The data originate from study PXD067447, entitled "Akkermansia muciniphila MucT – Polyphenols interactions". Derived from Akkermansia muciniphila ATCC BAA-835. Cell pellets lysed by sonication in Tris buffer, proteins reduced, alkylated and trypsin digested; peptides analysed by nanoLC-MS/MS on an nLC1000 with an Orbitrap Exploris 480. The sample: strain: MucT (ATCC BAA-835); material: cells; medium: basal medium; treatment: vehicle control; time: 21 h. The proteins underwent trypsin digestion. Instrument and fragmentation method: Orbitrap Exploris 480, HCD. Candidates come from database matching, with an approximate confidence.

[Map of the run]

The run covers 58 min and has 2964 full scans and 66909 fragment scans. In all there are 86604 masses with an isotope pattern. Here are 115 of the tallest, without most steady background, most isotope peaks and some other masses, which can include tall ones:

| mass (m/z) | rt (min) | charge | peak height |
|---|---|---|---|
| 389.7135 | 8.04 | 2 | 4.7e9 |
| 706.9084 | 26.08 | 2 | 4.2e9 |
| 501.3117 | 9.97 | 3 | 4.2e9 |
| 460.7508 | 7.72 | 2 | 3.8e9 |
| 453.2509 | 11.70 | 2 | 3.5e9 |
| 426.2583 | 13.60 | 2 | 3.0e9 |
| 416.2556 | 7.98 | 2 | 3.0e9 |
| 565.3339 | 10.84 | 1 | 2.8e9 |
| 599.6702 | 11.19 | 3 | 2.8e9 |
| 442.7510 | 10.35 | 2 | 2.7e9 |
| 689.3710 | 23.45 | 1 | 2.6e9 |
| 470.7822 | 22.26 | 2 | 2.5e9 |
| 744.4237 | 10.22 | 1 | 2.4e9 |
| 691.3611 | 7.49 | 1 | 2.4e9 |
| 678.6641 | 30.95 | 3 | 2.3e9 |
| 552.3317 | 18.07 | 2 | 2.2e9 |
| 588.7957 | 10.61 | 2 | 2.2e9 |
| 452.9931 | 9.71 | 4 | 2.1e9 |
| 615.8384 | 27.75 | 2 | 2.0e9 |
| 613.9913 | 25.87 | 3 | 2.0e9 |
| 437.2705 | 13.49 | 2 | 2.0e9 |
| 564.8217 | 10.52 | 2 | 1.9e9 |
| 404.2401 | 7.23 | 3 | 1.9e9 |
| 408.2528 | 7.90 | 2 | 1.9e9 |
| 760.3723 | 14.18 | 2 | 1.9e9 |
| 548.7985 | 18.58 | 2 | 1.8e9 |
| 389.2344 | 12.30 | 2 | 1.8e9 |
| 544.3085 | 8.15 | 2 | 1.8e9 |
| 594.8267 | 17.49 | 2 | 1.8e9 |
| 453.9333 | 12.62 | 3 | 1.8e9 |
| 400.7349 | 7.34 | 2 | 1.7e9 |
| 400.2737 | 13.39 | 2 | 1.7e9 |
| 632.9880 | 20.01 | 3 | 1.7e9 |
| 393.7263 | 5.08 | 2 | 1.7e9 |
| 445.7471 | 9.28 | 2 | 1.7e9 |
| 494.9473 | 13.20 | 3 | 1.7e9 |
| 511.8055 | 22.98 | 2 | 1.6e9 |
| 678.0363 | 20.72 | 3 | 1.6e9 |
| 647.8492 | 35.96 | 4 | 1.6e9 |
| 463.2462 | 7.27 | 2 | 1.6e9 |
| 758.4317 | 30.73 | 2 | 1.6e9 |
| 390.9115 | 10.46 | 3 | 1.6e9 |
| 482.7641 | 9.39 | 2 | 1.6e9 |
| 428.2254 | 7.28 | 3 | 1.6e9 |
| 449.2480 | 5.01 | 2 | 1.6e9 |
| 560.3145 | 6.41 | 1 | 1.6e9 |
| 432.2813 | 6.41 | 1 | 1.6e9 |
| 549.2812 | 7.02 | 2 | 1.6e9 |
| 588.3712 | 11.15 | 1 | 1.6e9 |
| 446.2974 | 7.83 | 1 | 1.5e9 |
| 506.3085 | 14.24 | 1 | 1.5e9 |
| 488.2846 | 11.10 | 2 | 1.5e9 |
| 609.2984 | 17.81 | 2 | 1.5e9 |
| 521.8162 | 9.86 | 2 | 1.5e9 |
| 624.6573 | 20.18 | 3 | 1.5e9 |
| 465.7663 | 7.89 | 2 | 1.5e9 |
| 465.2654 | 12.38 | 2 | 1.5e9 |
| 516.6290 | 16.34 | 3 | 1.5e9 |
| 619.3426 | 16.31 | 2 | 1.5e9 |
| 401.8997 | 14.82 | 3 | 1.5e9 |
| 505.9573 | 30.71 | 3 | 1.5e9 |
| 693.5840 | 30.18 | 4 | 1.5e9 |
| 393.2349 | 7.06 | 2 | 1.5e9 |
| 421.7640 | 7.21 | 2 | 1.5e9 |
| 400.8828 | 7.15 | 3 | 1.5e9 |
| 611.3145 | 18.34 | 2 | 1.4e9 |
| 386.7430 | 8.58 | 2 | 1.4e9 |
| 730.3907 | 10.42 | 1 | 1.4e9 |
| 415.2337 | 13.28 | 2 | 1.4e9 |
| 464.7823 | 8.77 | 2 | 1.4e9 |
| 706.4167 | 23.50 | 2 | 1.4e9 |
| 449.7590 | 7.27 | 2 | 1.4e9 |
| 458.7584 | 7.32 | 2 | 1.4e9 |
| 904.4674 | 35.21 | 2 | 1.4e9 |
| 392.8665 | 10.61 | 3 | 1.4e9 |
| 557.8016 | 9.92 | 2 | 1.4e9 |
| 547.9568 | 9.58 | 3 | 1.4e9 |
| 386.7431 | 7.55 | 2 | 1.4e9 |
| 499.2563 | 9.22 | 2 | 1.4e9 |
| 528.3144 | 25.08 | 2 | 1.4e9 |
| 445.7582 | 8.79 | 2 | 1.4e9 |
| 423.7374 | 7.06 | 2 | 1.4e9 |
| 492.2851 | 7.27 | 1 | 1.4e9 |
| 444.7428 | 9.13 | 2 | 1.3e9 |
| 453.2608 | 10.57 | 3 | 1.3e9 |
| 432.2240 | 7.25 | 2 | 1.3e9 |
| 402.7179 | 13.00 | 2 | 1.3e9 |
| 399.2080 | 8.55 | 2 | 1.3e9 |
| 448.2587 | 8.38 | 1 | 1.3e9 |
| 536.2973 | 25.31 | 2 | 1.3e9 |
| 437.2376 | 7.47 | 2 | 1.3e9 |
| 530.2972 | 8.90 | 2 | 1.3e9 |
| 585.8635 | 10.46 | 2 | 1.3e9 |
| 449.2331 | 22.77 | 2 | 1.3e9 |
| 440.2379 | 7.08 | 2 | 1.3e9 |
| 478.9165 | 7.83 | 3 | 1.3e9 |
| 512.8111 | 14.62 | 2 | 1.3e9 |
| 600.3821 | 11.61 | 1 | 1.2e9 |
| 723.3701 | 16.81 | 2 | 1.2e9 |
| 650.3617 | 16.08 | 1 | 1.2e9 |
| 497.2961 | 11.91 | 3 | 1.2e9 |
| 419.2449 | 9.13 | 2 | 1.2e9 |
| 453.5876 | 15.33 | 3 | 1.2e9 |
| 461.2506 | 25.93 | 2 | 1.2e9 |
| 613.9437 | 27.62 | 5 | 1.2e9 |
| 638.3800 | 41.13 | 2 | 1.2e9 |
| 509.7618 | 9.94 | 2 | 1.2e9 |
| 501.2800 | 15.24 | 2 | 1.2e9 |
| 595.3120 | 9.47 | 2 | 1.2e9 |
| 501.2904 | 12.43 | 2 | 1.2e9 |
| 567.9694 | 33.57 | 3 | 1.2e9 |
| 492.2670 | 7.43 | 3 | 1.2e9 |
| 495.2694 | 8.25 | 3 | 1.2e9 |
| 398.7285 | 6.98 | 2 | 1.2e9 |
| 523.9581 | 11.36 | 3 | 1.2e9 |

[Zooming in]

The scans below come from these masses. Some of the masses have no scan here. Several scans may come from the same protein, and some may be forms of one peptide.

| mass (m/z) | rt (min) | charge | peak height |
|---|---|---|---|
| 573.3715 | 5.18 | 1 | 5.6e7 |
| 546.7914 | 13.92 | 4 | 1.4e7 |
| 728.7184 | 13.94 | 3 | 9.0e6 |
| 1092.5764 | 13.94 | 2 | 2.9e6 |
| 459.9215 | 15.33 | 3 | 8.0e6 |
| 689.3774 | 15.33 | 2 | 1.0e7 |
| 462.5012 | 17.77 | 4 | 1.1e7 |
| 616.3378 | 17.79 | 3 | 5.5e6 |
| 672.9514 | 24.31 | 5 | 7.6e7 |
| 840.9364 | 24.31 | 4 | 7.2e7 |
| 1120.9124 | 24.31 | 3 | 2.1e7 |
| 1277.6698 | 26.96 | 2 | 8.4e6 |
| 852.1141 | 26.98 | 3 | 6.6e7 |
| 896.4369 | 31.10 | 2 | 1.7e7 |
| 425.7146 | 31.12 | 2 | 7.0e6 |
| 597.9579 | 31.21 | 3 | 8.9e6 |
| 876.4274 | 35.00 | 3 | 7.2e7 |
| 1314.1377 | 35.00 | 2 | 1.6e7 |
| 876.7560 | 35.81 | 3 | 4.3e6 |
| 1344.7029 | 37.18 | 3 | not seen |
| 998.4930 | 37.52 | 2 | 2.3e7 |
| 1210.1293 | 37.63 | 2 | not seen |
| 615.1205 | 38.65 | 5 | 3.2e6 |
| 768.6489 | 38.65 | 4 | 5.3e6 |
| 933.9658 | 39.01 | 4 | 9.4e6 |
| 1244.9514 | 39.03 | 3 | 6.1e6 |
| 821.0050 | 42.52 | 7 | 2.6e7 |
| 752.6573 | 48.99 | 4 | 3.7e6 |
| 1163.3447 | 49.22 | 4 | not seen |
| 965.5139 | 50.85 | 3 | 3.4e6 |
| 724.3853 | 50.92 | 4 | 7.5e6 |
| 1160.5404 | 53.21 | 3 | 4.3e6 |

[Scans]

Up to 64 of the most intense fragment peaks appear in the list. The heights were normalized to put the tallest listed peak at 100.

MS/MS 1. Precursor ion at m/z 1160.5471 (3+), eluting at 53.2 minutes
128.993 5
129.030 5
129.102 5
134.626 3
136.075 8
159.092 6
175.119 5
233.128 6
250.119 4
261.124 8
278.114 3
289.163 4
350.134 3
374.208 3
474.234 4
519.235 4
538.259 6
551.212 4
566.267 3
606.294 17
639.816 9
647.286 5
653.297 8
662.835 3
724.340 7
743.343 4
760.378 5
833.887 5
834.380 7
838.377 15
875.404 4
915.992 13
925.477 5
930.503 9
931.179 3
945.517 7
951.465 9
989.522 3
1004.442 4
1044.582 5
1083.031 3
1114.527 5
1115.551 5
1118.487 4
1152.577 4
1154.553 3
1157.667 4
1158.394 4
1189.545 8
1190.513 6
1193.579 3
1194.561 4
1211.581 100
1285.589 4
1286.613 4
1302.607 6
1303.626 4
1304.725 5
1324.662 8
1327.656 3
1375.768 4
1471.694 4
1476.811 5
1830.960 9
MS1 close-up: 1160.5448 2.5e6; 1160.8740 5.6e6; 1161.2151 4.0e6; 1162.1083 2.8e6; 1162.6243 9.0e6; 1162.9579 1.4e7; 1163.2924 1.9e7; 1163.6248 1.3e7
Explained peaks:
175.119,y1 +R
289.163,y2 +N
566.267,y4 +YN
653.297,y5 +S
724.340,y6 +A
838.377,y7 +N
951.465,y8 +L
1114.527,y9 +Y
1211.581,y10 +P
606.294,y10++
1324.662,y11 +I
662.835,y11++
519.235,b4
647.286,b5 +Q
760.378,b6 +L
875.404,b7 +D
1004.442,b8 +E
1118.487,b9 +N
1302.607,b11 +AL
1193.579,y10-H2O
1194.561,y10-NH3
743.343,b6-NH3
1285.589,b11-NH3
233.128,int(PY-CO)
250.119,int(NY-CO)
261.124,int(PY)
278.114,int(NY)
350.134,int(YGE)
374.208,int(IPY)
136.075,Imm-Y
159.092,Imm-W
Best match: FAWNQLDENALSNYGESCLIPYLNASYNNR, 90%

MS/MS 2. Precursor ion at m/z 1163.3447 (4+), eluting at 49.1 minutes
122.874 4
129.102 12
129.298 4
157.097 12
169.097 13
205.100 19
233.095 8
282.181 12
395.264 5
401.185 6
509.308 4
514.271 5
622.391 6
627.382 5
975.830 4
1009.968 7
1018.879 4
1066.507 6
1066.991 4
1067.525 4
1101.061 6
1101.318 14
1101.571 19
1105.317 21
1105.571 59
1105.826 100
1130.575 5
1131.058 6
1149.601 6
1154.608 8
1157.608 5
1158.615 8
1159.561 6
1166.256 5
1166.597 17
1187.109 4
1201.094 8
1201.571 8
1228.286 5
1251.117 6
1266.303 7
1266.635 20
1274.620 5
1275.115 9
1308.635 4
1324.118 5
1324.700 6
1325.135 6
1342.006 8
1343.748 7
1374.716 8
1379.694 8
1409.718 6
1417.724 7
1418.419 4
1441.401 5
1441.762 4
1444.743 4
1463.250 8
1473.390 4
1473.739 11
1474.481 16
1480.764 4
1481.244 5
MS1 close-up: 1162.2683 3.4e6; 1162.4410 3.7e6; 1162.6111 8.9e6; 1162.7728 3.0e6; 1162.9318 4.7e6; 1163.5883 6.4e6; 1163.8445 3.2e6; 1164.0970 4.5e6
Explained peaks:
1009.968,y17++
1066.507,y18++ +L
1130.575,y19++ +K
1187.109,y20++ +I
1251.117,y21++ +Q
1308.635,y22++ +D
1463.250,y25++ +PLV
975.830,y25+++
1166.256,y30+++
1228.286,y31+++ +W
1266.303,y32+++ +N
1342.006,y34+++ +NL
1379.694,y35+++ +L
1105.317,y38++++ +PAI
233.095,b2 +TM
401.185,b4 +PA
514.271,b5 +I
1154.608,b10
129.102,y1-H2O
1131.058,b20-NH3++
205.100,a2
282.181,int(PAI)
395.264,int(PAIL)
509.308,int(PAILN)
622.391,int(PAILNL)
1105.571,y38++++ iso1
1105.826,y38++++ iso2
1166.597,y30+++ iso1
1266.635,y32+++ iso1
Best match: TMPAILNLNWGAWEKPLVDQIKLPAEMWERNEGTNEEAKK, 90%

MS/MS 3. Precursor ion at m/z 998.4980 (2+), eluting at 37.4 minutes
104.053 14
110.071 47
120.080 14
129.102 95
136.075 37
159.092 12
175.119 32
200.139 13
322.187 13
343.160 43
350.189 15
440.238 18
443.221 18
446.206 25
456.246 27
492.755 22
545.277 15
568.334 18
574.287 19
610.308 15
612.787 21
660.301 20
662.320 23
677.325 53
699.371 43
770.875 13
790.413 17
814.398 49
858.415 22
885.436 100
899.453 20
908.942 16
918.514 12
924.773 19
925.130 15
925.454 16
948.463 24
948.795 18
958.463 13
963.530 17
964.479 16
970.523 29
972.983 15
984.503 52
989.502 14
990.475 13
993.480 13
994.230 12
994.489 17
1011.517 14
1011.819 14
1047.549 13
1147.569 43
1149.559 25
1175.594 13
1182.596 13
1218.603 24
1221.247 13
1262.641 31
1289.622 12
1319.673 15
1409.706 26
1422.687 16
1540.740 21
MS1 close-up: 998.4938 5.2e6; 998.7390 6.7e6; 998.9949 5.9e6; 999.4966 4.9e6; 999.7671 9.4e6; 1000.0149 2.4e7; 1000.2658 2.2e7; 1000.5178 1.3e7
Explained peaks:
175.119,y1 +R
322.187,y2 +F
677.325,y5 +PEE
790.413,y6 +L
918.514,y7 +K
1047.549,y8 +E
1175.594,y9 +Q
1262.641,y10 +S
1409.706,y11 +F
1540.740,y12 +M
770.875,y12++
343.160,b3 +DLN
456.246,b4 +I
1319.673,b11
660.301,y5-NH3
989.502,p-H2O++
104.053,Imm-M
120.080,Imm-F
Best match: DLNIMFSQEKLPEEFR, 99%
Likely co-fragmented peptide: MAKDVDNALHEVIQTWGHKTPEEAAAYVADMKQHR, 4+, precursor 998.24. Ions: y3 440.238, b4 446.206, b5 545.277, y4 568.334, y5 699.371, y6 814.398, y7 885.436, b9 958.463, y8 984.503, y9 1147.569, y10 1218.603

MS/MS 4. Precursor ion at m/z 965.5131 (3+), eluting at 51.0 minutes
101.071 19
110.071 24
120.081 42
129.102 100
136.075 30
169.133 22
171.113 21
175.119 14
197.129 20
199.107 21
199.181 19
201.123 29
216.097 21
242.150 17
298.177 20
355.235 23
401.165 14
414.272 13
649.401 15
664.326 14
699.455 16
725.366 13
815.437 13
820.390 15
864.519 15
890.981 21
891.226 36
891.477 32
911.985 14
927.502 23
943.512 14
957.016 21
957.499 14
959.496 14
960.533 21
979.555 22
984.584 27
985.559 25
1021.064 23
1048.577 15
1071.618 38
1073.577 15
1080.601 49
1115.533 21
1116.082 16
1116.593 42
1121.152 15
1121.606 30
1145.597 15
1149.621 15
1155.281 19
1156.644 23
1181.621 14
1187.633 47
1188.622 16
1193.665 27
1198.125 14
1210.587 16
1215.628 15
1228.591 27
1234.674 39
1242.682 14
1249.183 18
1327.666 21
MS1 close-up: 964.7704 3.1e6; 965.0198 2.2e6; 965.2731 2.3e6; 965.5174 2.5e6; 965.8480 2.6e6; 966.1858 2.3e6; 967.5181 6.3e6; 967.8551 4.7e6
Explained peaks:
649.401,y6
864.519,y8 +SK
979.555,y9 +D
1080.601,y10 +T
1198.125,y22++
401.165,b4
1228.591,b11
1327.666,b12 +V
664.326,b12++
129.102,y1-H2O
1210.587,b11-H2O
201.123,a2
959.496,p-H2O+++
110.071,Imm-H
120.081,Imm-F
136.075,Imm-Y
Best match: DLGDVYHDISLVSSSLLTDSKFGGLKK, 90%
Likely co-fragmented peptide: IIQIQADQHTDIDAVYSGDIAAIVGLR, 3+, precursor 965.84. Ions: y1 175.119, b3 355.235, y10 984.584, y11 1071.618, y12 1234.674

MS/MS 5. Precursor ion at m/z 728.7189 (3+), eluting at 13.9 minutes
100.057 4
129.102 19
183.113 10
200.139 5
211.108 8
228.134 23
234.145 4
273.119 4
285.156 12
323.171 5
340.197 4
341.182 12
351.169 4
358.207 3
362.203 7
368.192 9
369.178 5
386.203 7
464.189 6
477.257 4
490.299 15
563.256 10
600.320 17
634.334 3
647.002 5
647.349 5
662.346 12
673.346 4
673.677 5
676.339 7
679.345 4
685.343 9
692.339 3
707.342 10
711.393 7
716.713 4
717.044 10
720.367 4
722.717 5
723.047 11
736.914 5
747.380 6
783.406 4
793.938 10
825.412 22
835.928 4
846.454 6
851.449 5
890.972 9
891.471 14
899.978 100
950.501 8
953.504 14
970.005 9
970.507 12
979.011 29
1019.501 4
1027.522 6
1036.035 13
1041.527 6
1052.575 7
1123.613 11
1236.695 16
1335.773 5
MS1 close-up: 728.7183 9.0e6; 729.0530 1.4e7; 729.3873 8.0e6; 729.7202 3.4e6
Explained peaks:
234.145,y2 +SK
362.203,y4 +GA
490.299,y5 +K
662.346,y7 +GD
825.412,y8 +Y
953.504,y9 +K
477.257,y9++
1052.575,y10 +V
1123.613,y11 +A
1236.695,y12 +L
1335.773,y13 +V
736.914,y14++ +H
793.938,y15++ +N
851.449,y16++ +D
899.978,y17++ +P
950.501,y18++ +T
979.011,y19++ +G
1036.035,y20++ +N
228.134,b2 +LN
285.156,b3 +G
386.203,b4 +T
129.102,y1-H2O
890.972,y17-H2O++
891.471,y17-NH3++
970.005,y19-H2O++
1027.522,y20-NH3++
211.108,b2-NH3
368.192,b4-H2O
369.178,b4-NH3
200.139,a2
358.207,a4
722.717,p-H2O+++
723.047,p-NH3+++
273.119,int(NGT)
464.189,int(PDNH)
563.256,int(PDNHV)
676.339,int(PDNHVL)
970.507,y19-H2O++ iso1
Best match: LNGTPDNHVLAVKYGDKGASK, 99%

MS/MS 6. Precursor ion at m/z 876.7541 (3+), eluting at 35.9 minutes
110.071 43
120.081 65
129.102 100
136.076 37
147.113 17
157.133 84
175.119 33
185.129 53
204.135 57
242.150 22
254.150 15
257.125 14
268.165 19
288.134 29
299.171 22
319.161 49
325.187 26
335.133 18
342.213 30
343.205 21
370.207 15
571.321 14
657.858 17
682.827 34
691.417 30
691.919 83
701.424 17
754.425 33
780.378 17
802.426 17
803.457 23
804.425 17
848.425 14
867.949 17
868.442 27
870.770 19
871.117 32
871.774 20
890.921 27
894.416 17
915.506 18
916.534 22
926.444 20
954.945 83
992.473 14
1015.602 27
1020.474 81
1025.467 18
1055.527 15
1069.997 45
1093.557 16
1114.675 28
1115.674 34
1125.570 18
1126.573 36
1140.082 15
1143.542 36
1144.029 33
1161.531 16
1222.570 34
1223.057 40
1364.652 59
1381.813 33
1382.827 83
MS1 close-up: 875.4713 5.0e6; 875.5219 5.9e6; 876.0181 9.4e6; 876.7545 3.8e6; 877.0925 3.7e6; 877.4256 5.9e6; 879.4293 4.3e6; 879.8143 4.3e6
Explained peaks:
147.113,y1 +K
204.135,y2 +G
319.161,y3 +N[Deamidated]
780.378,y8
894.416,y9 +N
1025.467,y10 +M
1364.652,y13 +PNK
682.827,y13++
890.921,y17++
926.444,y18++ +A
954.945,y19++ +G
1020.474,y20++ +M
1069.997,y21++ +V
1143.542,y22++ +F
1222.570,y24++ +GT
185.129,b2 +AL
242.150,b3 +G
848.425,b9
129.102,y1-H2O
325.187,b4-H2O
571.321,b6-H2O
157.133,a2
299.171,int(GAGL)
120.081,Imm-F
Best match: ALGTFVMGAGLMDPNKMNSSSSLN[Deamidated]GK, 99%

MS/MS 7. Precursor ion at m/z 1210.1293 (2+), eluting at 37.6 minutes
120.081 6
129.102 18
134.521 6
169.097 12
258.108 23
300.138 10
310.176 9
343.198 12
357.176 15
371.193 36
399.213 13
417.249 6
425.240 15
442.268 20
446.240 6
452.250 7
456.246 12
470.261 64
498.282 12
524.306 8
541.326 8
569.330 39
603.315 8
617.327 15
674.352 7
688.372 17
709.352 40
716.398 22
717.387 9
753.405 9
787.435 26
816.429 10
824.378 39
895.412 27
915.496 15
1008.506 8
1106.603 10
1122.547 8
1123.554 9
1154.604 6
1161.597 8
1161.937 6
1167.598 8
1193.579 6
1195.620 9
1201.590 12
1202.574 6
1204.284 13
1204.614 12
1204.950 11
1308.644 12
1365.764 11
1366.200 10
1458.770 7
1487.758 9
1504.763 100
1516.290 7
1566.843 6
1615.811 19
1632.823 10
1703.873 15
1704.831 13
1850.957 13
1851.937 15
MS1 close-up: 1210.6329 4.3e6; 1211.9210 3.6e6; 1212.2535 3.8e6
Explained peaks:
310.176,y2 +YK
709.352,y6
824.378,y7 +N[Deamidated]
895.412,y8 +A
1008.506,y9 +I
1122.547,y10 +N
1308.644,y12 +VS
1504.763,y14 +PV
1632.823,y15 +Q
1703.873,y16 +A
258.108,b3 +AGE
371.193,b4 +I
470.261,b5 +V
569.330,b6 +V
716.398,b7 +F
787.435,b8 +A
915.496,b9 +Q
129.102,y1-H2O
1615.811,y15-NH3
452.250,b5-H2O
343.198,a4
442.268,a5
357.176,int(IAN[Deamidated]G)
417.249,int(VVFA)
446.240,int(VFAQ)
120.081,Imm-F
1123.554,y10 iso1
Best match: AGEIVVFAQPVVSNIAN[Deamidated]GNEVYK, 99%

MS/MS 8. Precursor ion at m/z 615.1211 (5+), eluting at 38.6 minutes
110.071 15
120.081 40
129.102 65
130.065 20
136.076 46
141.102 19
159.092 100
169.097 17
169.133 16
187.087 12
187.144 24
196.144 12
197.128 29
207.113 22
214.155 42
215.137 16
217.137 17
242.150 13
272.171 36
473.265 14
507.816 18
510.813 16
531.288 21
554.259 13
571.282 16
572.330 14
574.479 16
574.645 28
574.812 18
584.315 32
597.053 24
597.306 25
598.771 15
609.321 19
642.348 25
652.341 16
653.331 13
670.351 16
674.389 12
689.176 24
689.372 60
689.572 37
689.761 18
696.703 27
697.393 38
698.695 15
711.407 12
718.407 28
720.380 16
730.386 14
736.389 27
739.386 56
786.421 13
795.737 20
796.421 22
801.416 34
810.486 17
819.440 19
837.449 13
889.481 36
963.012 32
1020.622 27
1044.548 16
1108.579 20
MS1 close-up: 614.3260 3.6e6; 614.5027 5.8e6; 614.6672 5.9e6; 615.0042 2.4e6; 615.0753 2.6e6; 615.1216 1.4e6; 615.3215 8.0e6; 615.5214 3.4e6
Explained peaks:
584.315,y5
697.393,y6 +L
810.486,y7 +L
1020.622,y9 +PL
510.813,y9++
889.481,y15++
963.012,y16++ +F
642.348,y16+++
1044.548,y17++ +Y
696.703,y17+++
720.380,y18+++ +A
1108.579,y19++ +G
739.386,y19+++
801.416,y20+++ +W
215.137,b2 +LT
571.282,b7
670.351,b8 +V
129.102,y1-H2O
197.128,b2-H2O
554.259,b7-NH3
652.341,b8-H2O
653.331,b8-NH3
187.144,a2
110.071,Imm-H
120.081,Imm-F
136.076,Imm-Y
159.092,Imm-W
Best match: LTGANGGVWGAYFGEHRFMPLLLSHNVK, 90%

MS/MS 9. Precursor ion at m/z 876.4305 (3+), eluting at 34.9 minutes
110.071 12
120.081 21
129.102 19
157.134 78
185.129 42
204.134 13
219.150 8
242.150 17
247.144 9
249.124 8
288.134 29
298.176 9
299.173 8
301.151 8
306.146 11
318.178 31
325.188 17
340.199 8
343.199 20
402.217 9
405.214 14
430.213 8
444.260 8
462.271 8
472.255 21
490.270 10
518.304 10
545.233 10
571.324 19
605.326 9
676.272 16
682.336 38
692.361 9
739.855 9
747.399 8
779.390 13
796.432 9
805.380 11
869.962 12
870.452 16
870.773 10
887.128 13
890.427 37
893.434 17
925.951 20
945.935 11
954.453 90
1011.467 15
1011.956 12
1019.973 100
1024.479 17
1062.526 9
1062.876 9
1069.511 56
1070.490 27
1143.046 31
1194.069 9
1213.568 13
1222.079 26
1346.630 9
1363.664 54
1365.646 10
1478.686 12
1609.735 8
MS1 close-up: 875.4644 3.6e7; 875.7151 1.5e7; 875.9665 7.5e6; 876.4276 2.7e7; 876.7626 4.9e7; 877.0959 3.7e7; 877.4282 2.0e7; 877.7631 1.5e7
Compared with scan 6, the neutral mass is about 0.97 Da lighter. The peaks in common include that scan's b2, b3 and y2. Shifted by that mass, divided by the ion's charge: that scan's y8 to 779.390, y9 to 893.434, y10 to 1024.479, y13 to 1363.664, y13++ to 682.336.
Explained peaks:
204.134,y2 +GK
318.178,y3 +N
605.326,y6 +SSL
692.361,y7 +S
779.390,y8 +S
893.434,y9 +N
1024.479,y10 +M
1363.664,y13 +PNK
682.336,y13++
1478.686,y14 +D
739.855,y14++
1609.735,y15 +M
805.380,y15++
890.427,y17++ +GL
925.951,y18++ +A
954.453,y19++ +G
1019.973,y20++ +M
1069.511,y21++ +V
1143.046,y22++ +F
1222.079,y24++ +GT
185.129,b2 +AL
242.150,b3 +G
343.199,b4 +T
490.270,b5 +F
129.102,y1-H2O
301.151,y3-NH3
1346.630,y13-NH3
945.935,y19-NH3++
1011.467,y20-NH3++
1213.568,y24-NH3++
325.188,b4-H2O
472.255,b5-H2O
571.324,b6-H2O
157.134,a2
462.271,a5
219.150,int(FV-CO)
247.144,int(FV)
249.124,int(TF)
288.134,int(GTF-H2O)
299.173,int(GAGL)
306.146,int(GTF)
340.199,int(PNK)
405.214,int(GTFV)
120.081,Imm-F
Best match: ALGTFVMGAGLMDPNKMNSSSSLNGK, 99%

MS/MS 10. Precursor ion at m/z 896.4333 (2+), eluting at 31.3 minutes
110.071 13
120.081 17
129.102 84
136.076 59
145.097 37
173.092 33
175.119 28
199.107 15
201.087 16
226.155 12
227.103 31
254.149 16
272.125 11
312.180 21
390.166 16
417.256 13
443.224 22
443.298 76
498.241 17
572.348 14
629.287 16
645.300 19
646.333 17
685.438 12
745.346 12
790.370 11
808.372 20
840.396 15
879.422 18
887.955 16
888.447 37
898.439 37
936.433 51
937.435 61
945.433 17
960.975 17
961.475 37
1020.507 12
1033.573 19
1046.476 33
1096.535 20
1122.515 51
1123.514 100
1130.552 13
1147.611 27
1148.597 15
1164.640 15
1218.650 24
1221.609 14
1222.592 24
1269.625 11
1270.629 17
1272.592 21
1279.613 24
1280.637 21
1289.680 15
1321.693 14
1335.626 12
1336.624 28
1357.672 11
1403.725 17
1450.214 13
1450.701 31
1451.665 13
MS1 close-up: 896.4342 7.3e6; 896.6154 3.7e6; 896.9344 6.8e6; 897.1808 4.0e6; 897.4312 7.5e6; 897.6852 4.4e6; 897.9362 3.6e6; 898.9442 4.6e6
Explained peaks:
175.119,y1 +R
312.180,y2 +H
498.241,y4 +GE
645.300,y5 +F
808.372,y6 +Y
879.422,y7 +A
936.433,y8 +G
1122.515,y9 +W
1335.626,y12 +GGV
790.370,y6-H2O
254.149,b3-H2O
110.071,Imm-H
120.081,Imm-F
136.076,Imm-Y
Best match: LTGANGGVWGAYFGEHR, 99%

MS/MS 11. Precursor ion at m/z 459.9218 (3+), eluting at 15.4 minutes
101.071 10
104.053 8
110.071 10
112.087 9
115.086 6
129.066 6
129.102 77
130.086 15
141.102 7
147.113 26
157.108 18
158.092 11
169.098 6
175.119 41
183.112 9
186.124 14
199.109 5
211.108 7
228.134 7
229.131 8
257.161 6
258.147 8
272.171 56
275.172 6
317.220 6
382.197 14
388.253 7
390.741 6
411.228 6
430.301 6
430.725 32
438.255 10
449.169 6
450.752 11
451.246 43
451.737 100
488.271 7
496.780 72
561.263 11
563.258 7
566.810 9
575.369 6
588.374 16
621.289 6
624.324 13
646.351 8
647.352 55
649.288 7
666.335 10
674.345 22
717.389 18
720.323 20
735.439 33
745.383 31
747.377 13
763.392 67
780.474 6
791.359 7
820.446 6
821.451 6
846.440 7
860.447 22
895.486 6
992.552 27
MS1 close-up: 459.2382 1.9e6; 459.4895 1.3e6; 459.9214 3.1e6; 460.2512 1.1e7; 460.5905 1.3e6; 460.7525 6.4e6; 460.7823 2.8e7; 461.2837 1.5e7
Compared with scan 5, this peptide measures about 806.39 Da lighter. Shared peaks include scan 5's b2. Shifted by that mass, divided by the ion's charge: scan 5's y9 to 147.113 (y1 here), y11 to 317.220 (y3 here), y12 to 430.301 (y4 here), y15++ to 390.741 (y7++ here), y17++ to 496.780 (y9++ here).
Explained peaks:
147.113,y1 +K
317.220,y3 +AV
430.301,y4 +L
780.474,y7 +NHV
390.741,y7++
992.552,y9 +PD
496.780,y9++
228.134,b2 +LN
129.102,y1-H2O
130.086,y1-NH3
488.271,y9-NH3++
566.810,y11-H2O++
624.324,y12-NH3++
211.108,b2-NH3
257.161,a3
110.071,Imm-H
Best match: LNGTPDNHVLAVK, 99%
Likely co-fragmented peptide: RPGCFLAR, 2+, precursor 460.25. Ions: y1 175.119, b5 561.263, y6 666.335, b6 674.345, b7 745.383, y7 763.392

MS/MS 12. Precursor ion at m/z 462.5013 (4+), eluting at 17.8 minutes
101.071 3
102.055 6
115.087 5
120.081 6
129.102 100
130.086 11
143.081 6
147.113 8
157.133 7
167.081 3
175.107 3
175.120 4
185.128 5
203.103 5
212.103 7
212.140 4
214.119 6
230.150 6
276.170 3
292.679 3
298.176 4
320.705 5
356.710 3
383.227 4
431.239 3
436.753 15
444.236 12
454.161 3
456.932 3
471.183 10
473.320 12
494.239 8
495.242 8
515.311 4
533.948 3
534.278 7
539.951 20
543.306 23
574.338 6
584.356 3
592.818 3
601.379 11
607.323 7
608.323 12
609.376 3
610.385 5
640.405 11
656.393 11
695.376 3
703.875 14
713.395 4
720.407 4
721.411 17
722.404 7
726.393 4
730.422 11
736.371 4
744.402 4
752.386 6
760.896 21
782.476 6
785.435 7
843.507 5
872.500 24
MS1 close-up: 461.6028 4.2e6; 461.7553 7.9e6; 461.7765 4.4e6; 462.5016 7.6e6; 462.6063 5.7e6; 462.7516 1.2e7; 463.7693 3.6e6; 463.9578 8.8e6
Explained peaks:
147.113,y1 +K
872.500,y7
436.753,y7++
574.338,y9++ +FK
383.227,y9+++
703.875,y12++ +SGD
760.896,y13++ +N
539.951,y14+++ +P
230.150,b2 +TK
129.102,y1-H2O
130.086,y1-NH3
752.386,y13-NH3++
212.140,b2-H2O
471.183,int(PNSGD)
726.393,int(PDRFPL)
120.081,Imm-F
Best match: TKPNSGDFKPDRFPLK, 90%
Likely co-fragmented peptide: RACIVLEQGLKR, 3+, precursor 462.61. Ions: y1 175.120, b4 444.236, y4 473.320, b5 543.306, y5 601.379, b6 656.393, y6 730.422, b7 785.435, y7 843.507

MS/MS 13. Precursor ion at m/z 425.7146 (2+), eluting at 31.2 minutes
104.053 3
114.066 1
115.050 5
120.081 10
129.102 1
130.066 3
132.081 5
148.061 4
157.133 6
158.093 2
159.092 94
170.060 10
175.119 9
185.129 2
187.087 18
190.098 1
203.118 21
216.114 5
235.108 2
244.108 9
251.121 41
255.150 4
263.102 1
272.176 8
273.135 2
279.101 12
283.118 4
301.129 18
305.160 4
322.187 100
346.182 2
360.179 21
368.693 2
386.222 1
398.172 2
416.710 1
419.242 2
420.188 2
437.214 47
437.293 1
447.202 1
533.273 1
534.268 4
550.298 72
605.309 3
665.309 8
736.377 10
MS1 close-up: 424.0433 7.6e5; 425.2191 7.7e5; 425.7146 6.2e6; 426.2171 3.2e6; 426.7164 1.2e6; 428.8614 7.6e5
Explained peaks:
175.119,y1 +R
322.187,y2 +F
437.214,y3 +D
550.298,y4 +I
736.377,y5 +W
368.693,y5++
115.050,b2 +GG
301.129,b3 +W
158.093,y1-NH3
305.160,y2-NH3
420.188,y3-NH3
533.273,y4-NH3
360.179,y5-NH3++
283.118,b3-H2O
273.135,a3
416.710,p-H2O++
216.114,int(GW-CO)
235.108,int(DF-CO)
244.108,int(GW)
263.102,int(DF)
120.081,Imm-F
159.092,Imm-W
Best match: GGWIDFR, 99%

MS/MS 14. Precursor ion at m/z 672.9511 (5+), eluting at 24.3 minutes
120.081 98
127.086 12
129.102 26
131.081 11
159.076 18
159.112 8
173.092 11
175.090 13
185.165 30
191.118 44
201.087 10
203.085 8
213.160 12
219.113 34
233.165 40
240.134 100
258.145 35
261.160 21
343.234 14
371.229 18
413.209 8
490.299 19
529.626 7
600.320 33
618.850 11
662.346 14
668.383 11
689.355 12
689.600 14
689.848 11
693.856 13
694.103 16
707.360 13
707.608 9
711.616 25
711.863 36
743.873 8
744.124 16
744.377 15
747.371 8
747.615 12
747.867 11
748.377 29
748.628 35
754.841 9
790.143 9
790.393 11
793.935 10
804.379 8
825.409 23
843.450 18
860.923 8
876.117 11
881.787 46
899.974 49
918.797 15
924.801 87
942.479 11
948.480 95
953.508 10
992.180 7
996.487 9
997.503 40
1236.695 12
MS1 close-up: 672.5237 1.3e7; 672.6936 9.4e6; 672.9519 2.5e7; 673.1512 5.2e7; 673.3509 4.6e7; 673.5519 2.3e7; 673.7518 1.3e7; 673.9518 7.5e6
Against scan 5, the neutral mass is about 1176.58 Da heavier. Recurring here: that scan's y5, y7, y8, y9, y12, y15++ and y17++.
Explained peaks:
490.299,y5
662.346,y7 +GD
825.409,y8 +Y
413.209,y8++
953.508,y9 +K
1236.695,y12 +LAV
618.850,y12++
668.383,y13++ +V
793.935,y15++ +NH
529.626,y15+++
899.974,y17++ +PD
600.320,y17+++
843.450,y24+++
881.787,y25+++ +D
924.801,y26+++ +E
948.480,y27+++ +A
997.503,y28+++ +F
159.076,b2 +AS
258.145,b3 +V
371.229,b4 +I
129.102,y1-H2O
173.092,y4-NH3++
240.134,b3-H2O
693.856,b13-H2O++
131.081,a2
343.234,a4
185.165,int(VI-CO)
191.118,int(FA-CO)
201.087,int(AE)
213.160,int(VI)
219.113,int(FA)
233.165,int(IF-CO)
261.160,int(IF)
120.081,Imm-F
Best match: ASVIFAEDTSRLNGTPDNHVLAVKYGDKGASK, 90%

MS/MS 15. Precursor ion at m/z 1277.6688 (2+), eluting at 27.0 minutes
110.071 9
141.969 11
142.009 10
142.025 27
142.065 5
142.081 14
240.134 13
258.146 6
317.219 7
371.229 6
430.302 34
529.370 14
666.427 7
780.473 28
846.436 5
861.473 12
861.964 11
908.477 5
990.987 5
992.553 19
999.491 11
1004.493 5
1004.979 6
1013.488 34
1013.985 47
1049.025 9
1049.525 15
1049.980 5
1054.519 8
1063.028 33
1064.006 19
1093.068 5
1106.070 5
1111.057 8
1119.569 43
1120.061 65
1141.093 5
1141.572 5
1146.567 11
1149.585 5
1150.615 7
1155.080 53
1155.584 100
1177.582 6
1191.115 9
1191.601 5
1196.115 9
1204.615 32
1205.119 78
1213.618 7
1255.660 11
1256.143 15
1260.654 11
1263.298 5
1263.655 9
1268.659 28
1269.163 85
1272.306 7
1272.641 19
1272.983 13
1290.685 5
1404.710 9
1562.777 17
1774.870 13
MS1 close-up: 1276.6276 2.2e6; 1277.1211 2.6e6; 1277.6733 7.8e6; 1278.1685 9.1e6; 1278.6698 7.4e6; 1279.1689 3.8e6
Compared with scan 14, this peptide measures about 806.40 Da lighter. Shared peaks include that scan's b3 and b4. Moved by the same mass: that scan's y12 to 430.302 (y4 here).
Explained peaks:
317.219,y3 +AVK
430.302,y4 +L
529.370,y5 +V
666.427,y6 +H
780.473,y7 +N
992.553,y9 +PD
1150.615,y11 +GT
861.473,y16++
258.146,b3 +ASV
371.229,b4 +I
1177.582,b11
1290.685,b12 +L
1404.710,b13 +N
1562.777,b15 +GT
1774.870,b17 +PD
1013.488,b19++ +NH
1063.028,b20++ +V
1119.569,b21++ +L
1155.080,b22++ +A
1204.615,b23++ +V
240.134,b3-H2O
1272.641,b12-H2O
1004.493,b19-H2O++
1004.979,b19-NH3++
1054.519,b20-NH3++
1111.057,b21-NH3++
1146.567,b22-NH3++
1196.115,b23-NH3++
1149.585,a11
1268.659,p-H2O++
1269.163,p-NH3++
110.071,Imm-H
1013.985,b19++ iso1
1120.061,b21++ iso1
1155.584,b22++ iso1
1205.119,b23++ iso1
Best match: ASVIFAEDTSRLNGTPDNHVLAVK, 99%

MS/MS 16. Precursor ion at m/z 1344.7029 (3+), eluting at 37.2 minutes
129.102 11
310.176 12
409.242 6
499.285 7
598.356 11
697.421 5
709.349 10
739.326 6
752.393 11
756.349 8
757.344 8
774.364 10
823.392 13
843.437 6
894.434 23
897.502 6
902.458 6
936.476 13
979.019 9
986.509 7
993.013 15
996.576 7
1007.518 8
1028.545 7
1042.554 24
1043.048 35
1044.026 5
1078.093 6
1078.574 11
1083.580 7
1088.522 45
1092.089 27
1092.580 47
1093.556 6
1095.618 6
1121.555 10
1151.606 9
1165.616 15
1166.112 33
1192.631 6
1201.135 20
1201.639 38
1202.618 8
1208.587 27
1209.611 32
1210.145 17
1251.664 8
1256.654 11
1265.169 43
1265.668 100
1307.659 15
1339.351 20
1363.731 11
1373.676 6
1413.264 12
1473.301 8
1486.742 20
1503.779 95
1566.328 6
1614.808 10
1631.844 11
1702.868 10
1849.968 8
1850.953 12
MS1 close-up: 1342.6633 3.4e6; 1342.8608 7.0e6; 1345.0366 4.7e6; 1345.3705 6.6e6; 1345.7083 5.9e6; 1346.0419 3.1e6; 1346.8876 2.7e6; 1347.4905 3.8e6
Explained peaks:
310.176,y2 +YK
409.242,y3 +V
709.349,y6 +GNE
823.392,y7 +N
894.434,y8 +A
1007.518,y9 +I
1121.555,y10 +N
1208.587,y11 +S
1307.659,y12 +V
1503.779,y14 +PV
752.393,y14++
1631.844,y15 +Q
1702.868,y16 +A
1849.968,y17 +F
774.364,b8
902.458,b9 +K
1088.522,b11 +GE
1373.676,b14 +PST
1486.742,b15 +L
1614.808,b16 +K
843.437,b17++ +A
936.476,b19++ +GE
993.013,b20++ +I
1042.554,b21++ +V
1092.089,b22++ +V
1165.616,b23++ +F
1201.135,b24++ +A
1265.169,b25++ +Q
129.102,y1-H2O
1850.953,y36-NH3++
756.349,b8-H2O
757.344,b8-NH3
1083.580,b22-NH3++
1192.631,b24-NH3++
1256.654,b25-NH3++
598.356,int(PSTLKA)
1043.048,b21++ iso1
1166.112,b23++ iso1
1201.639,b24++ iso1
1265.668,b25++ iso1
Best match: LNSDGSTVKGEPSTLKAGEIVVFAQPVVSNIANGNEVYK, 99%

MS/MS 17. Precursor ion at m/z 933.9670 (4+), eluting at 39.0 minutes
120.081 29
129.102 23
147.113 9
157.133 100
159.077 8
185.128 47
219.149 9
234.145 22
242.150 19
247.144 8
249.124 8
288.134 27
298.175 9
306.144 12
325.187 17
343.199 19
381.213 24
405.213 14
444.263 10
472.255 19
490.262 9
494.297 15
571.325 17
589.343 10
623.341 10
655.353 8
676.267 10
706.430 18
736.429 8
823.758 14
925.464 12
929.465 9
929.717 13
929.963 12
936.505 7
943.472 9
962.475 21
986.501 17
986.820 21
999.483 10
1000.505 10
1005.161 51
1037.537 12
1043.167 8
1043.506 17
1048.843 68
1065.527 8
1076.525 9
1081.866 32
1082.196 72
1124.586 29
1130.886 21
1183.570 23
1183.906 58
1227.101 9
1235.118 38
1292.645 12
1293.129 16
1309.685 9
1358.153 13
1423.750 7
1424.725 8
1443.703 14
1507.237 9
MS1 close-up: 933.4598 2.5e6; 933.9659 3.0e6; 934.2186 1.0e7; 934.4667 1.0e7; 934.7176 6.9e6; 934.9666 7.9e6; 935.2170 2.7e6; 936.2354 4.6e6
Relative to scan 9, the neutral mass is about 1105.57 Da heavier. Shared peaks include that scan's b2, b3, b4 and b5. Moved by the same mass, divided by the ion's charge: scan 9's y2 to 1309.685 (y12 here), y3 to 1423.750 (y13 here), y13++ to 1235.118 (y23++ here), y14++ to 1292.645 (y24++ here), y15++ to 1358.153 (y25++ here).
Explained peaks:
147.113,y1 +K
234.145,y2 +S
381.213,y3 +F
494.297,y4 +I
623.341,y5 +E
736.429,y6 +I
936.505,y8 +AE
1124.586,y10 +ST
1309.685,y12 +GK
655.353,y12++
1423.750,y13 +N
1065.527,y20++
1235.118,y23++ +PNK
823.758,y23+++
1292.645,y24++ +D
1358.153,y25++ +M
943.472,y26+++ +L
962.475,y27+++ +G
1507.237,y29++ +GA
1005.161,y29+++
1048.843,y30+++ +M
1081.866,y31+++ +V
1130.886,y32+++ +F
1183.570,y34+++ +GT
185.128,b2 +AL
242.150,b3 +G
343.199,b4 +T
490.262,b5 +F
589.343,b6 +V
129.102,y1-H2O
325.187,b4-H2O
472.255,b5-H2O
571.325,b6-H2O
157.133,a2
929.465,p-H2O++++
929.717,p-NH3++++
159.077,int(GT)
219.149,int(FV-CO)
247.144,int(FV)
249.124,int(TF)
288.134,int(GTF-H2O)
306.144,int(GTF)
405.213,int(GTFV)
120.081,Imm-F
929.963,p-NH3++++ iso1
1082.196,y31+++ iso1
1183.906,y34+++ iso1
Best match: ALGTFVMGAGLMDPNKMNSSSSLNGKSTAEIEIFSK, 99%

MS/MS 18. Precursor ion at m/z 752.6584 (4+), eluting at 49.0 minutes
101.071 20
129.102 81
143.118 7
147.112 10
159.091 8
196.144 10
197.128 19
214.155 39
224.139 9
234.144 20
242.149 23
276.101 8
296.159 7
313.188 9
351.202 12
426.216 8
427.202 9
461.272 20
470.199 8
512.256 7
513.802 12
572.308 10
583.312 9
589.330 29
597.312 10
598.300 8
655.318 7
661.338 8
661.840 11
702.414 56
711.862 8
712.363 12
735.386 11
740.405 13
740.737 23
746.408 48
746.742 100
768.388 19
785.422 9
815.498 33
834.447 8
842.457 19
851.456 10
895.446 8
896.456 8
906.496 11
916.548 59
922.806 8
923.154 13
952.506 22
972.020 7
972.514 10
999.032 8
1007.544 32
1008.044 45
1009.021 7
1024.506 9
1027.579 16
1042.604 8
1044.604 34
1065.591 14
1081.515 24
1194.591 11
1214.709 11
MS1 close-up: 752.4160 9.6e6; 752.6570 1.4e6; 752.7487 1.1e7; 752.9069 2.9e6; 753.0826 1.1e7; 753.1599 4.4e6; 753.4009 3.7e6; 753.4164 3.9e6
Explained peaks:
147.112,y1 +K
851.456,y8
952.506,y9 +T
1065.591,y10 +L
922.806,y26+++
735.386,b13++
972.020,b18++
129.102,y1-H2O
834.447,y8-NH3
1024.506,b9-NH3
972.514,b18++ iso1
Best match: LKDLGDVYHDISLVSSSLLTDSKFGGLK, 60%
Likely co-fragmented peptide: QLAMKPGWEGLQTLLQNISK, 3+, precursor 752.41. Ions: y2 234.144, b2 242.149, b3 313.188, y4 461.272, y5 589.330, y6 702.414, y7 815.498, y8 916.548, y9 1044.604, y11 1214.709

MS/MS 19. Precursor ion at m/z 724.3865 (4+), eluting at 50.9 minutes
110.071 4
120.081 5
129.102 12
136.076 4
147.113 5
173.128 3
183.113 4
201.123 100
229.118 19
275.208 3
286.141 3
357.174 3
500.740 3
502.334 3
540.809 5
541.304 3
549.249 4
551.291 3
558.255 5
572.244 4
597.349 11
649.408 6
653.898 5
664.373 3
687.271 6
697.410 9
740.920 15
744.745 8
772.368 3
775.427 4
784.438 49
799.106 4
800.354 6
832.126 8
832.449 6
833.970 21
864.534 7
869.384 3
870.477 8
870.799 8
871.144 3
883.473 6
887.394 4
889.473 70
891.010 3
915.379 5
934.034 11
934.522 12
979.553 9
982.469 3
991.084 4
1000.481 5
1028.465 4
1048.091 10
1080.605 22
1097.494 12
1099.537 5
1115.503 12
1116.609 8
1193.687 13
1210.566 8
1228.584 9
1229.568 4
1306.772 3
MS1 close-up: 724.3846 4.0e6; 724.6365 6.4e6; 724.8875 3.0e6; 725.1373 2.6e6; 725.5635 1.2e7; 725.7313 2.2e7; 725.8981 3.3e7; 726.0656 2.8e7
The same neutral mass as scan 4, at another charge and at about the same time. Shared peaks include that scan's b11, y6, y8, y9 and y10.
Explained peaks:
147.113,y1 +K
275.208,y2 +K
502.334,y5 +GGL
649.408,y6 +F
864.534,y8 +SK
979.553,y9 +D
1080.605,y10 +T
540.809,y10++
1193.687,y11 +L
597.349,y11++
1306.772,y12 +L
653.898,y12++
697.410,y13++ +S
740.920,y14++ +S
784.438,y15++ +S
833.970,y16++ +V
934.034,y18++ +SL
1048.091,y20++ +DI
1116.609,y21++ +H
744.745,y21+++
799.106,y22+++ +Y
832.126,y23+++ +V
870.477,y24+++ +D
889.473,y25+++ +G
229.118,b2 +DL
286.141,b3 +G
800.354,b7
915.379,b8 +D
1028.465,b9 +I
1115.503,b10 +S
558.255,b10++
1228.584,b11 +L
129.102,y1-H2O
775.427,y15-H2O++
1097.494,b10-H2O
549.249,b10-H2O++
1210.566,b11-H2O
201.123,a2
772.368,a7
887.394,a8
1000.481,a9
110.071,Imm-H
120.081,Imm-F
136.076,Imm-Y
Best match: DLGDVYHDISLVSSSLLTDSKFGGLKK, 99%

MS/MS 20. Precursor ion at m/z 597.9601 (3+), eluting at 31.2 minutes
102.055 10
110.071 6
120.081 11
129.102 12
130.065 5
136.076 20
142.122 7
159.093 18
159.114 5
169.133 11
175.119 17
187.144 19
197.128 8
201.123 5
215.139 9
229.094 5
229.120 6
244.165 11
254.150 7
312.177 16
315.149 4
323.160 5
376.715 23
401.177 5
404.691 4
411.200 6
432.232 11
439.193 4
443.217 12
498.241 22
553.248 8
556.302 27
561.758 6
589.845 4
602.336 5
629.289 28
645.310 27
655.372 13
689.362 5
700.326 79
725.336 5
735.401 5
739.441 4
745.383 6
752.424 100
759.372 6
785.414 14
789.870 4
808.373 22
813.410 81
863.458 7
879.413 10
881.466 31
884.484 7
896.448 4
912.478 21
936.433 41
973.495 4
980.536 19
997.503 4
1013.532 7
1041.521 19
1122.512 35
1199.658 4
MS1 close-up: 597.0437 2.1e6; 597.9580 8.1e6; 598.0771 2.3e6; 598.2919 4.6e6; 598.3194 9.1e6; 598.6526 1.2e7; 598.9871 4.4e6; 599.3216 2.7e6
Same neutral mass as scan 10, in a different charge state and at about the same time. The peaks in common include scan 10's y1, y2, y4, y5, y6, y7, y8 and y9.
Explained peaks:
175.119,y1 +R
312.177,y2 +H
498.241,y4 +GE
645.310,y5 +F
323.160,y5++
808.373,y6 +Y
404.691,y6++
879.413,y7 +A
936.433,y8 +G
1122.512,y9 +W
561.758,y9++
725.336,y13++
215.139,b2 +LT
553.248,y9-NH3++
197.128,b2-H2O
254.150,b3-H2O
187.144,a2
244.165,a3
229.094,int(NGG)
102.055,Imm-E
110.071,Imm-H
120.081,Imm-F
136.076,Imm-Y
159.093,Imm-W
Best match: LTGANGGVWGAYFGEHR, 99%
Likely co-fragmented peptide: REDIDAIVEPVLMHR, 3+, precursor 598.32. Ions: b3 401.177, y3 443.217, y4 556.302, b5 629.289, y5 655.372, b6 700.326, y6 752.424, b7 813.410, y7 881.466, b8 912.478, y8 980.536, b9 1041.521

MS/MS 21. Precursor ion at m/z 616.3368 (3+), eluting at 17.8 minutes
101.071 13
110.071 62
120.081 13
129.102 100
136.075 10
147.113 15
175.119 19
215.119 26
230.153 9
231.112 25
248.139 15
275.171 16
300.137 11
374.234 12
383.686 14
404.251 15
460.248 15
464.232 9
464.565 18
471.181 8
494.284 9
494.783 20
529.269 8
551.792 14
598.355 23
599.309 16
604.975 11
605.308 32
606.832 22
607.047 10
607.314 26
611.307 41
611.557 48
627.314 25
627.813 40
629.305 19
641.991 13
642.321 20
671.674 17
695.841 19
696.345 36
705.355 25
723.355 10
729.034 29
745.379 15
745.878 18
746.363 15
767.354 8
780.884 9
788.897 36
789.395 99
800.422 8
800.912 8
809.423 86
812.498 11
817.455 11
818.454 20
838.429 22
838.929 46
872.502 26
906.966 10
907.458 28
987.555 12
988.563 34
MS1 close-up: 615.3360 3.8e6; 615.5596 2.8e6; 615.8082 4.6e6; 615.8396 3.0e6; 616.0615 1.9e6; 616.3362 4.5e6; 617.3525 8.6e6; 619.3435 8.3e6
The same neutral mass as scan 12, at another charge and at about the same time. Shared peaks include that scan's b2, y1 and y7.
Explained peaks:
147.113,y1 +K
872.502,y7
809.423,y14++
230.153,b2 +TK
745.878,b13++
129.102,y1-H2O
800.422,y14-H2O++
800.912,y14-NH3++
120.081,Imm-F
Best match: TKPNSGDFKPDRFPLK, 90%

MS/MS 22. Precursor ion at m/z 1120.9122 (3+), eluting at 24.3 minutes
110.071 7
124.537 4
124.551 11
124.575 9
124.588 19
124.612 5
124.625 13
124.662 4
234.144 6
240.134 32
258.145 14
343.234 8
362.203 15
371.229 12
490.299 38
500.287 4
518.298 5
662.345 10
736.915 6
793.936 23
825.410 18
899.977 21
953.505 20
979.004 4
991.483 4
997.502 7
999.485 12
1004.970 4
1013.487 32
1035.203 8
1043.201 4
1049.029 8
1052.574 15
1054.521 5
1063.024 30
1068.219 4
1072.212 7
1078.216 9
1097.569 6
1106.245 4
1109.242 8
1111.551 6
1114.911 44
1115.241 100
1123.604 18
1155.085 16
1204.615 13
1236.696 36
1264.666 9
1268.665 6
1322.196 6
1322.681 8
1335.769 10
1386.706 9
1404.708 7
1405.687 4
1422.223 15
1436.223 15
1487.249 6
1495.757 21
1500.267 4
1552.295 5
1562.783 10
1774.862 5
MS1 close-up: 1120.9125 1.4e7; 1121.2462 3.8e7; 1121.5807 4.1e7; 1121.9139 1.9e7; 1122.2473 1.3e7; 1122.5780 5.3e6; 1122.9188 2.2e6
The same neutral mass as scan 14, at another charge and at about the same time. Shared peaks include scan 14's b4, y5, y7, y8, y9, y12, y15++ and y17++.
Explained peaks:
234.144,y2 +SK
362.203,y4 +GA
490.299,y5 +K
662.345,y7 +GD
825.410,y8 +Y
953.505,y9 +K
1052.574,y10 +V
1123.604,y11 +A
1236.696,y12 +L
1335.769,y13 +V
736.915,y14++ +H
793.936,y15++ +N
899.977,y17++ +PD
979.004,y19++ +GT
1264.666,y24++
1386.706,y26++ +ED
1422.223,y27++ +A
1495.757,y28++ +F
1552.295,y29++ +I
1035.203,y29+++
1068.219,y30+++ +V
258.145,b3 +ASV
371.229,b4 +I
518.298,b5 +F
1404.708,b13
1562.783,b15 +GT
1774.862,b17 +PD
1013.487,b19++ +NH
1063.024,b20++ +V
1155.085,b22++ +LA
1204.615,b23++ +V
1268.665,b24++ +K
1436.223,b27++ +YGD
1500.267,b28++ +K
1487.249,y28-NH3++
240.134,b3-H2O
500.287,b5-H2O
1004.970,b19-NH3++
343.234,a4
1114.911,p-H2O+++
1115.241,p-NH3+++
110.071,Imm-H
Best match: ASVIFAEDTSRLNGTPDNHVLAVKYGDKGASK, 99%

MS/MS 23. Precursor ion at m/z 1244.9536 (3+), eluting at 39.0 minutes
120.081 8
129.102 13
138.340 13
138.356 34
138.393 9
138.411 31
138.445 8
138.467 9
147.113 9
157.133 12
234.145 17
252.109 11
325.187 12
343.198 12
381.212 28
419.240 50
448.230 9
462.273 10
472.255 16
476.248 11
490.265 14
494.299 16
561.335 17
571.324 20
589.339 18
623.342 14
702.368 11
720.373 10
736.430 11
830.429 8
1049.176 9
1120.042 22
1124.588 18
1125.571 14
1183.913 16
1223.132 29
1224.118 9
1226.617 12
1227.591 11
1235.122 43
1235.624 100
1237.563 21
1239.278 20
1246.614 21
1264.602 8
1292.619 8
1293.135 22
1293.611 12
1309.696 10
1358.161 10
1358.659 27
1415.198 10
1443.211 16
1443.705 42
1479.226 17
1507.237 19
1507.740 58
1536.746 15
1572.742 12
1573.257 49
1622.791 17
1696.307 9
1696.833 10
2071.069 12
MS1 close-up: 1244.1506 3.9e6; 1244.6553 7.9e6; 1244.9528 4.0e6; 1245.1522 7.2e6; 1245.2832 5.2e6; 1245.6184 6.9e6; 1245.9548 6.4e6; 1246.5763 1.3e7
The same neutral mass as scan 17, in a different charge state and at about the same time. The peaks in common include scan 17's y5, y6, y10, y12, y23++, y24++, y25++ and y29++.
Explained peaks:
147.113,y1 +K
234.145,y2 +S
381.212,y3 +F
494.299,y4 +I
623.342,y5 +E
736.430,y6 +I
1124.588,y10
1309.696,y12 +GK
1235.122,y23++
1292.619,y24++ +D
1358.161,y25++ +M
1443.211,y27++ +GL
1507.237,y29++ +GA
1572.742,y30++ +M
343.198,b4
490.265,b5 +F
589.339,b6 +V
720.373,b7 +M
1264.602,b13
129.102,y1-H2O
1226.617,y23-NH3++
325.187,b4-H2O
472.255,b5-H2O
571.324,b6-H2O
702.368,b7-H2O
830.429,b9-H2O
1246.614,b13-H2O
157.133,a2
462.273,a5
1239.278,p-NH3+++
120.081,Imm-F
1235.624,y23++ iso1
1358.659,y25++ iso1
1443.705,y27++ iso1
1507.740,y29++ iso1
Best match: ALGTFVMGAGLMDPNKMNSSSSLNGKSTAEIEIFSK, 90%

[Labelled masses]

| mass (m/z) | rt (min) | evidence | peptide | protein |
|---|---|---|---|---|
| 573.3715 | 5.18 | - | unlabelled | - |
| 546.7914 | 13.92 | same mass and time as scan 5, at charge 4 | LNGTPDNHVLAVKYGDKGASK | Verru_Chthon cassette protein A (B2ULX2) |
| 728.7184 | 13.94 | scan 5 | LNGTPDNHVLAVKYGDKGASK | Verru_Chthon cassette protein A (B2ULX2) |
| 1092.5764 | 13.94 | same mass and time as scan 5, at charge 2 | LNGTPDNHVLAVKYGDKGASK | Verru_Chthon cassette protein A (B2ULX2) |
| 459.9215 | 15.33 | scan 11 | LNGTPDNHVLAVK | Verru_Chthon cassette protein A (B2ULX2) |
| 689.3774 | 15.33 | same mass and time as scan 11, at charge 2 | LNGTPDNHVLAVK | Verru_Chthon cassette protein A (B2ULX2) |
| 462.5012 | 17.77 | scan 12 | TKPNSGDFKPDRFPLK | Verru_Chthon cassette protein A (B2ULX2) |
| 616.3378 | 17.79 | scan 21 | TKPNSGDFKPDRFPLK | Verru_Chthon cassette protein A (B2ULX2) |
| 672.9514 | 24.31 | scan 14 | ASVIFAEDTSRLNGTPDNHVLAVKYGDKGASK | Verru_Chthon cassette protein A (B2ULX2) |
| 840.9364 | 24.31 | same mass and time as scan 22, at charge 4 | ASVIFAEDTSRLNGTPDNHVLAVKYGDKGASK | Verru_Chthon cassette protein A (B2ULX2) |
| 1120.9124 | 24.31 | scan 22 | ASVIFAEDTSRLNGTPDNHVLAVKYGDKGASK | Verru_Chthon cassette protein A (B2ULX2) |
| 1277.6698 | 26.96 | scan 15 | ASVIFAEDTSRLNGTPDNHVLAVK | Verru_Chthon cassette protein A (B2ULX2) |
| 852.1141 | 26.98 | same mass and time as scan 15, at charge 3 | ASVIFAEDTSRLNGTPDNHVLAVK | Verru_Chthon cassette protein A (B2ULX2) |
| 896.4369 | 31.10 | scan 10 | LTGANGGVWGAYFGEHR | Verru_Chthon cassette protein A (B2ULX2) |
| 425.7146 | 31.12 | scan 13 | GGWIDFR | Verru_Chthon cassette protein A (B2ULX2) |
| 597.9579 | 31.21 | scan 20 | LTGANGGVWGAYFGEHR | Verru_Chthon cassette protein A (B2ULX2) |
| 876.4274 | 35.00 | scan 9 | ALGTFVMGAGLMDPNKMNSSSSLNGK | Verru_Chthon cassette protein A (B2ULX2) |
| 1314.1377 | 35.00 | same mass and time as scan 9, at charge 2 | ALGTFVMGAGLMDPNKMNSSSSLNGK | Verru_Chthon cassette protein A (B2ULX2) |
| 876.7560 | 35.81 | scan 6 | ALGTFVMGAGLMDPNKMNSSSSLN[Deamidated]GK | Verru_Chthon cassette protein A (B2ULX2) |
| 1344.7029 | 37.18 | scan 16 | LNSDGSTVKGEPSTLKAGEIVVFAQPVVSNIANGNEVYK | Verru_Chthon cassette protein A (B2ULX2) |
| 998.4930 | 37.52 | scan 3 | DLNIMFSQEKLPEEFR | Verru_Chthon cassette protein A (B2ULX2) |
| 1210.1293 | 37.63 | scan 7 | AGEIVVFAQPVVSNIAN[Deamidated]GNEVYK | Verru_Chthon cassette protein A (B2ULX2) |
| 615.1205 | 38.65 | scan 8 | LTGANGGVWGAYFGEHRFMPLLLSHNVK | Verru_Chthon cassette protein A (B2ULX2) |
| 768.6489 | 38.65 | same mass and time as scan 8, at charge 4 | LTGANGGVWGAYFGEHRFMPLLLSHNVK | Verru_Chthon cassette protein A (B2ULX2) |
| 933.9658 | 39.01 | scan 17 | ALGTFVMGAGLMDPNKMNSSSSLNGKSTAEIEIFSK | Verru_Chthon cassette protein A (B2ULX2) |
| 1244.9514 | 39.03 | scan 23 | ALGTFVMGAGLMDPNKMNSSSSLNGKSTAEIEIFSK | Verru_Chthon cassette protein A (B2ULX2) |
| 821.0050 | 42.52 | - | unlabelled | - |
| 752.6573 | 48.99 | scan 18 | LKDLGDVYHDISLVSSSLLTDSKFGGLK (uncertain) | Verru_Chthon cassette protein A (B2ULX2), if the peptide is right |
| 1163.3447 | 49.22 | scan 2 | TMPAILNLNWGAWEKPLVDQIKLPAEMWERNEGTNEEAKK | Verru_Chthon cassette protein A (B2ULX2) |
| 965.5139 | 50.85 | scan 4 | DLGDVYHDISLVSSSLLTDSKFGGLKK | Verru_Chthon cassette protein A (B2ULX2) |
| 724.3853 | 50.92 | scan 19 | DLGDVYHDISLVSSSLLTDSKFGGLKK | Verru_Chthon cassette protein A (B2ULX2) |
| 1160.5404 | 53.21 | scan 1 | FAWNQLDENALSNYGESCLIPYLNASYNNR | Verru_Chthon cassette protein A (B2ULX2) |

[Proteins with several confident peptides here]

- Scans 1, 2, 3, 4, 5, 6, 7, 8, 9, 10, 11, 12, 13, 14, 15, 16, 17, 19, 20, 21, 22 and 23: 16 peptides of Verru_Chthon cassette protein A (Amuc_0172, B2ULX2). These scans cover residues 299-341, 450-456, 475-532, 547-601 and 640-747 of its 1299 residues. Scan 18 may belong here too.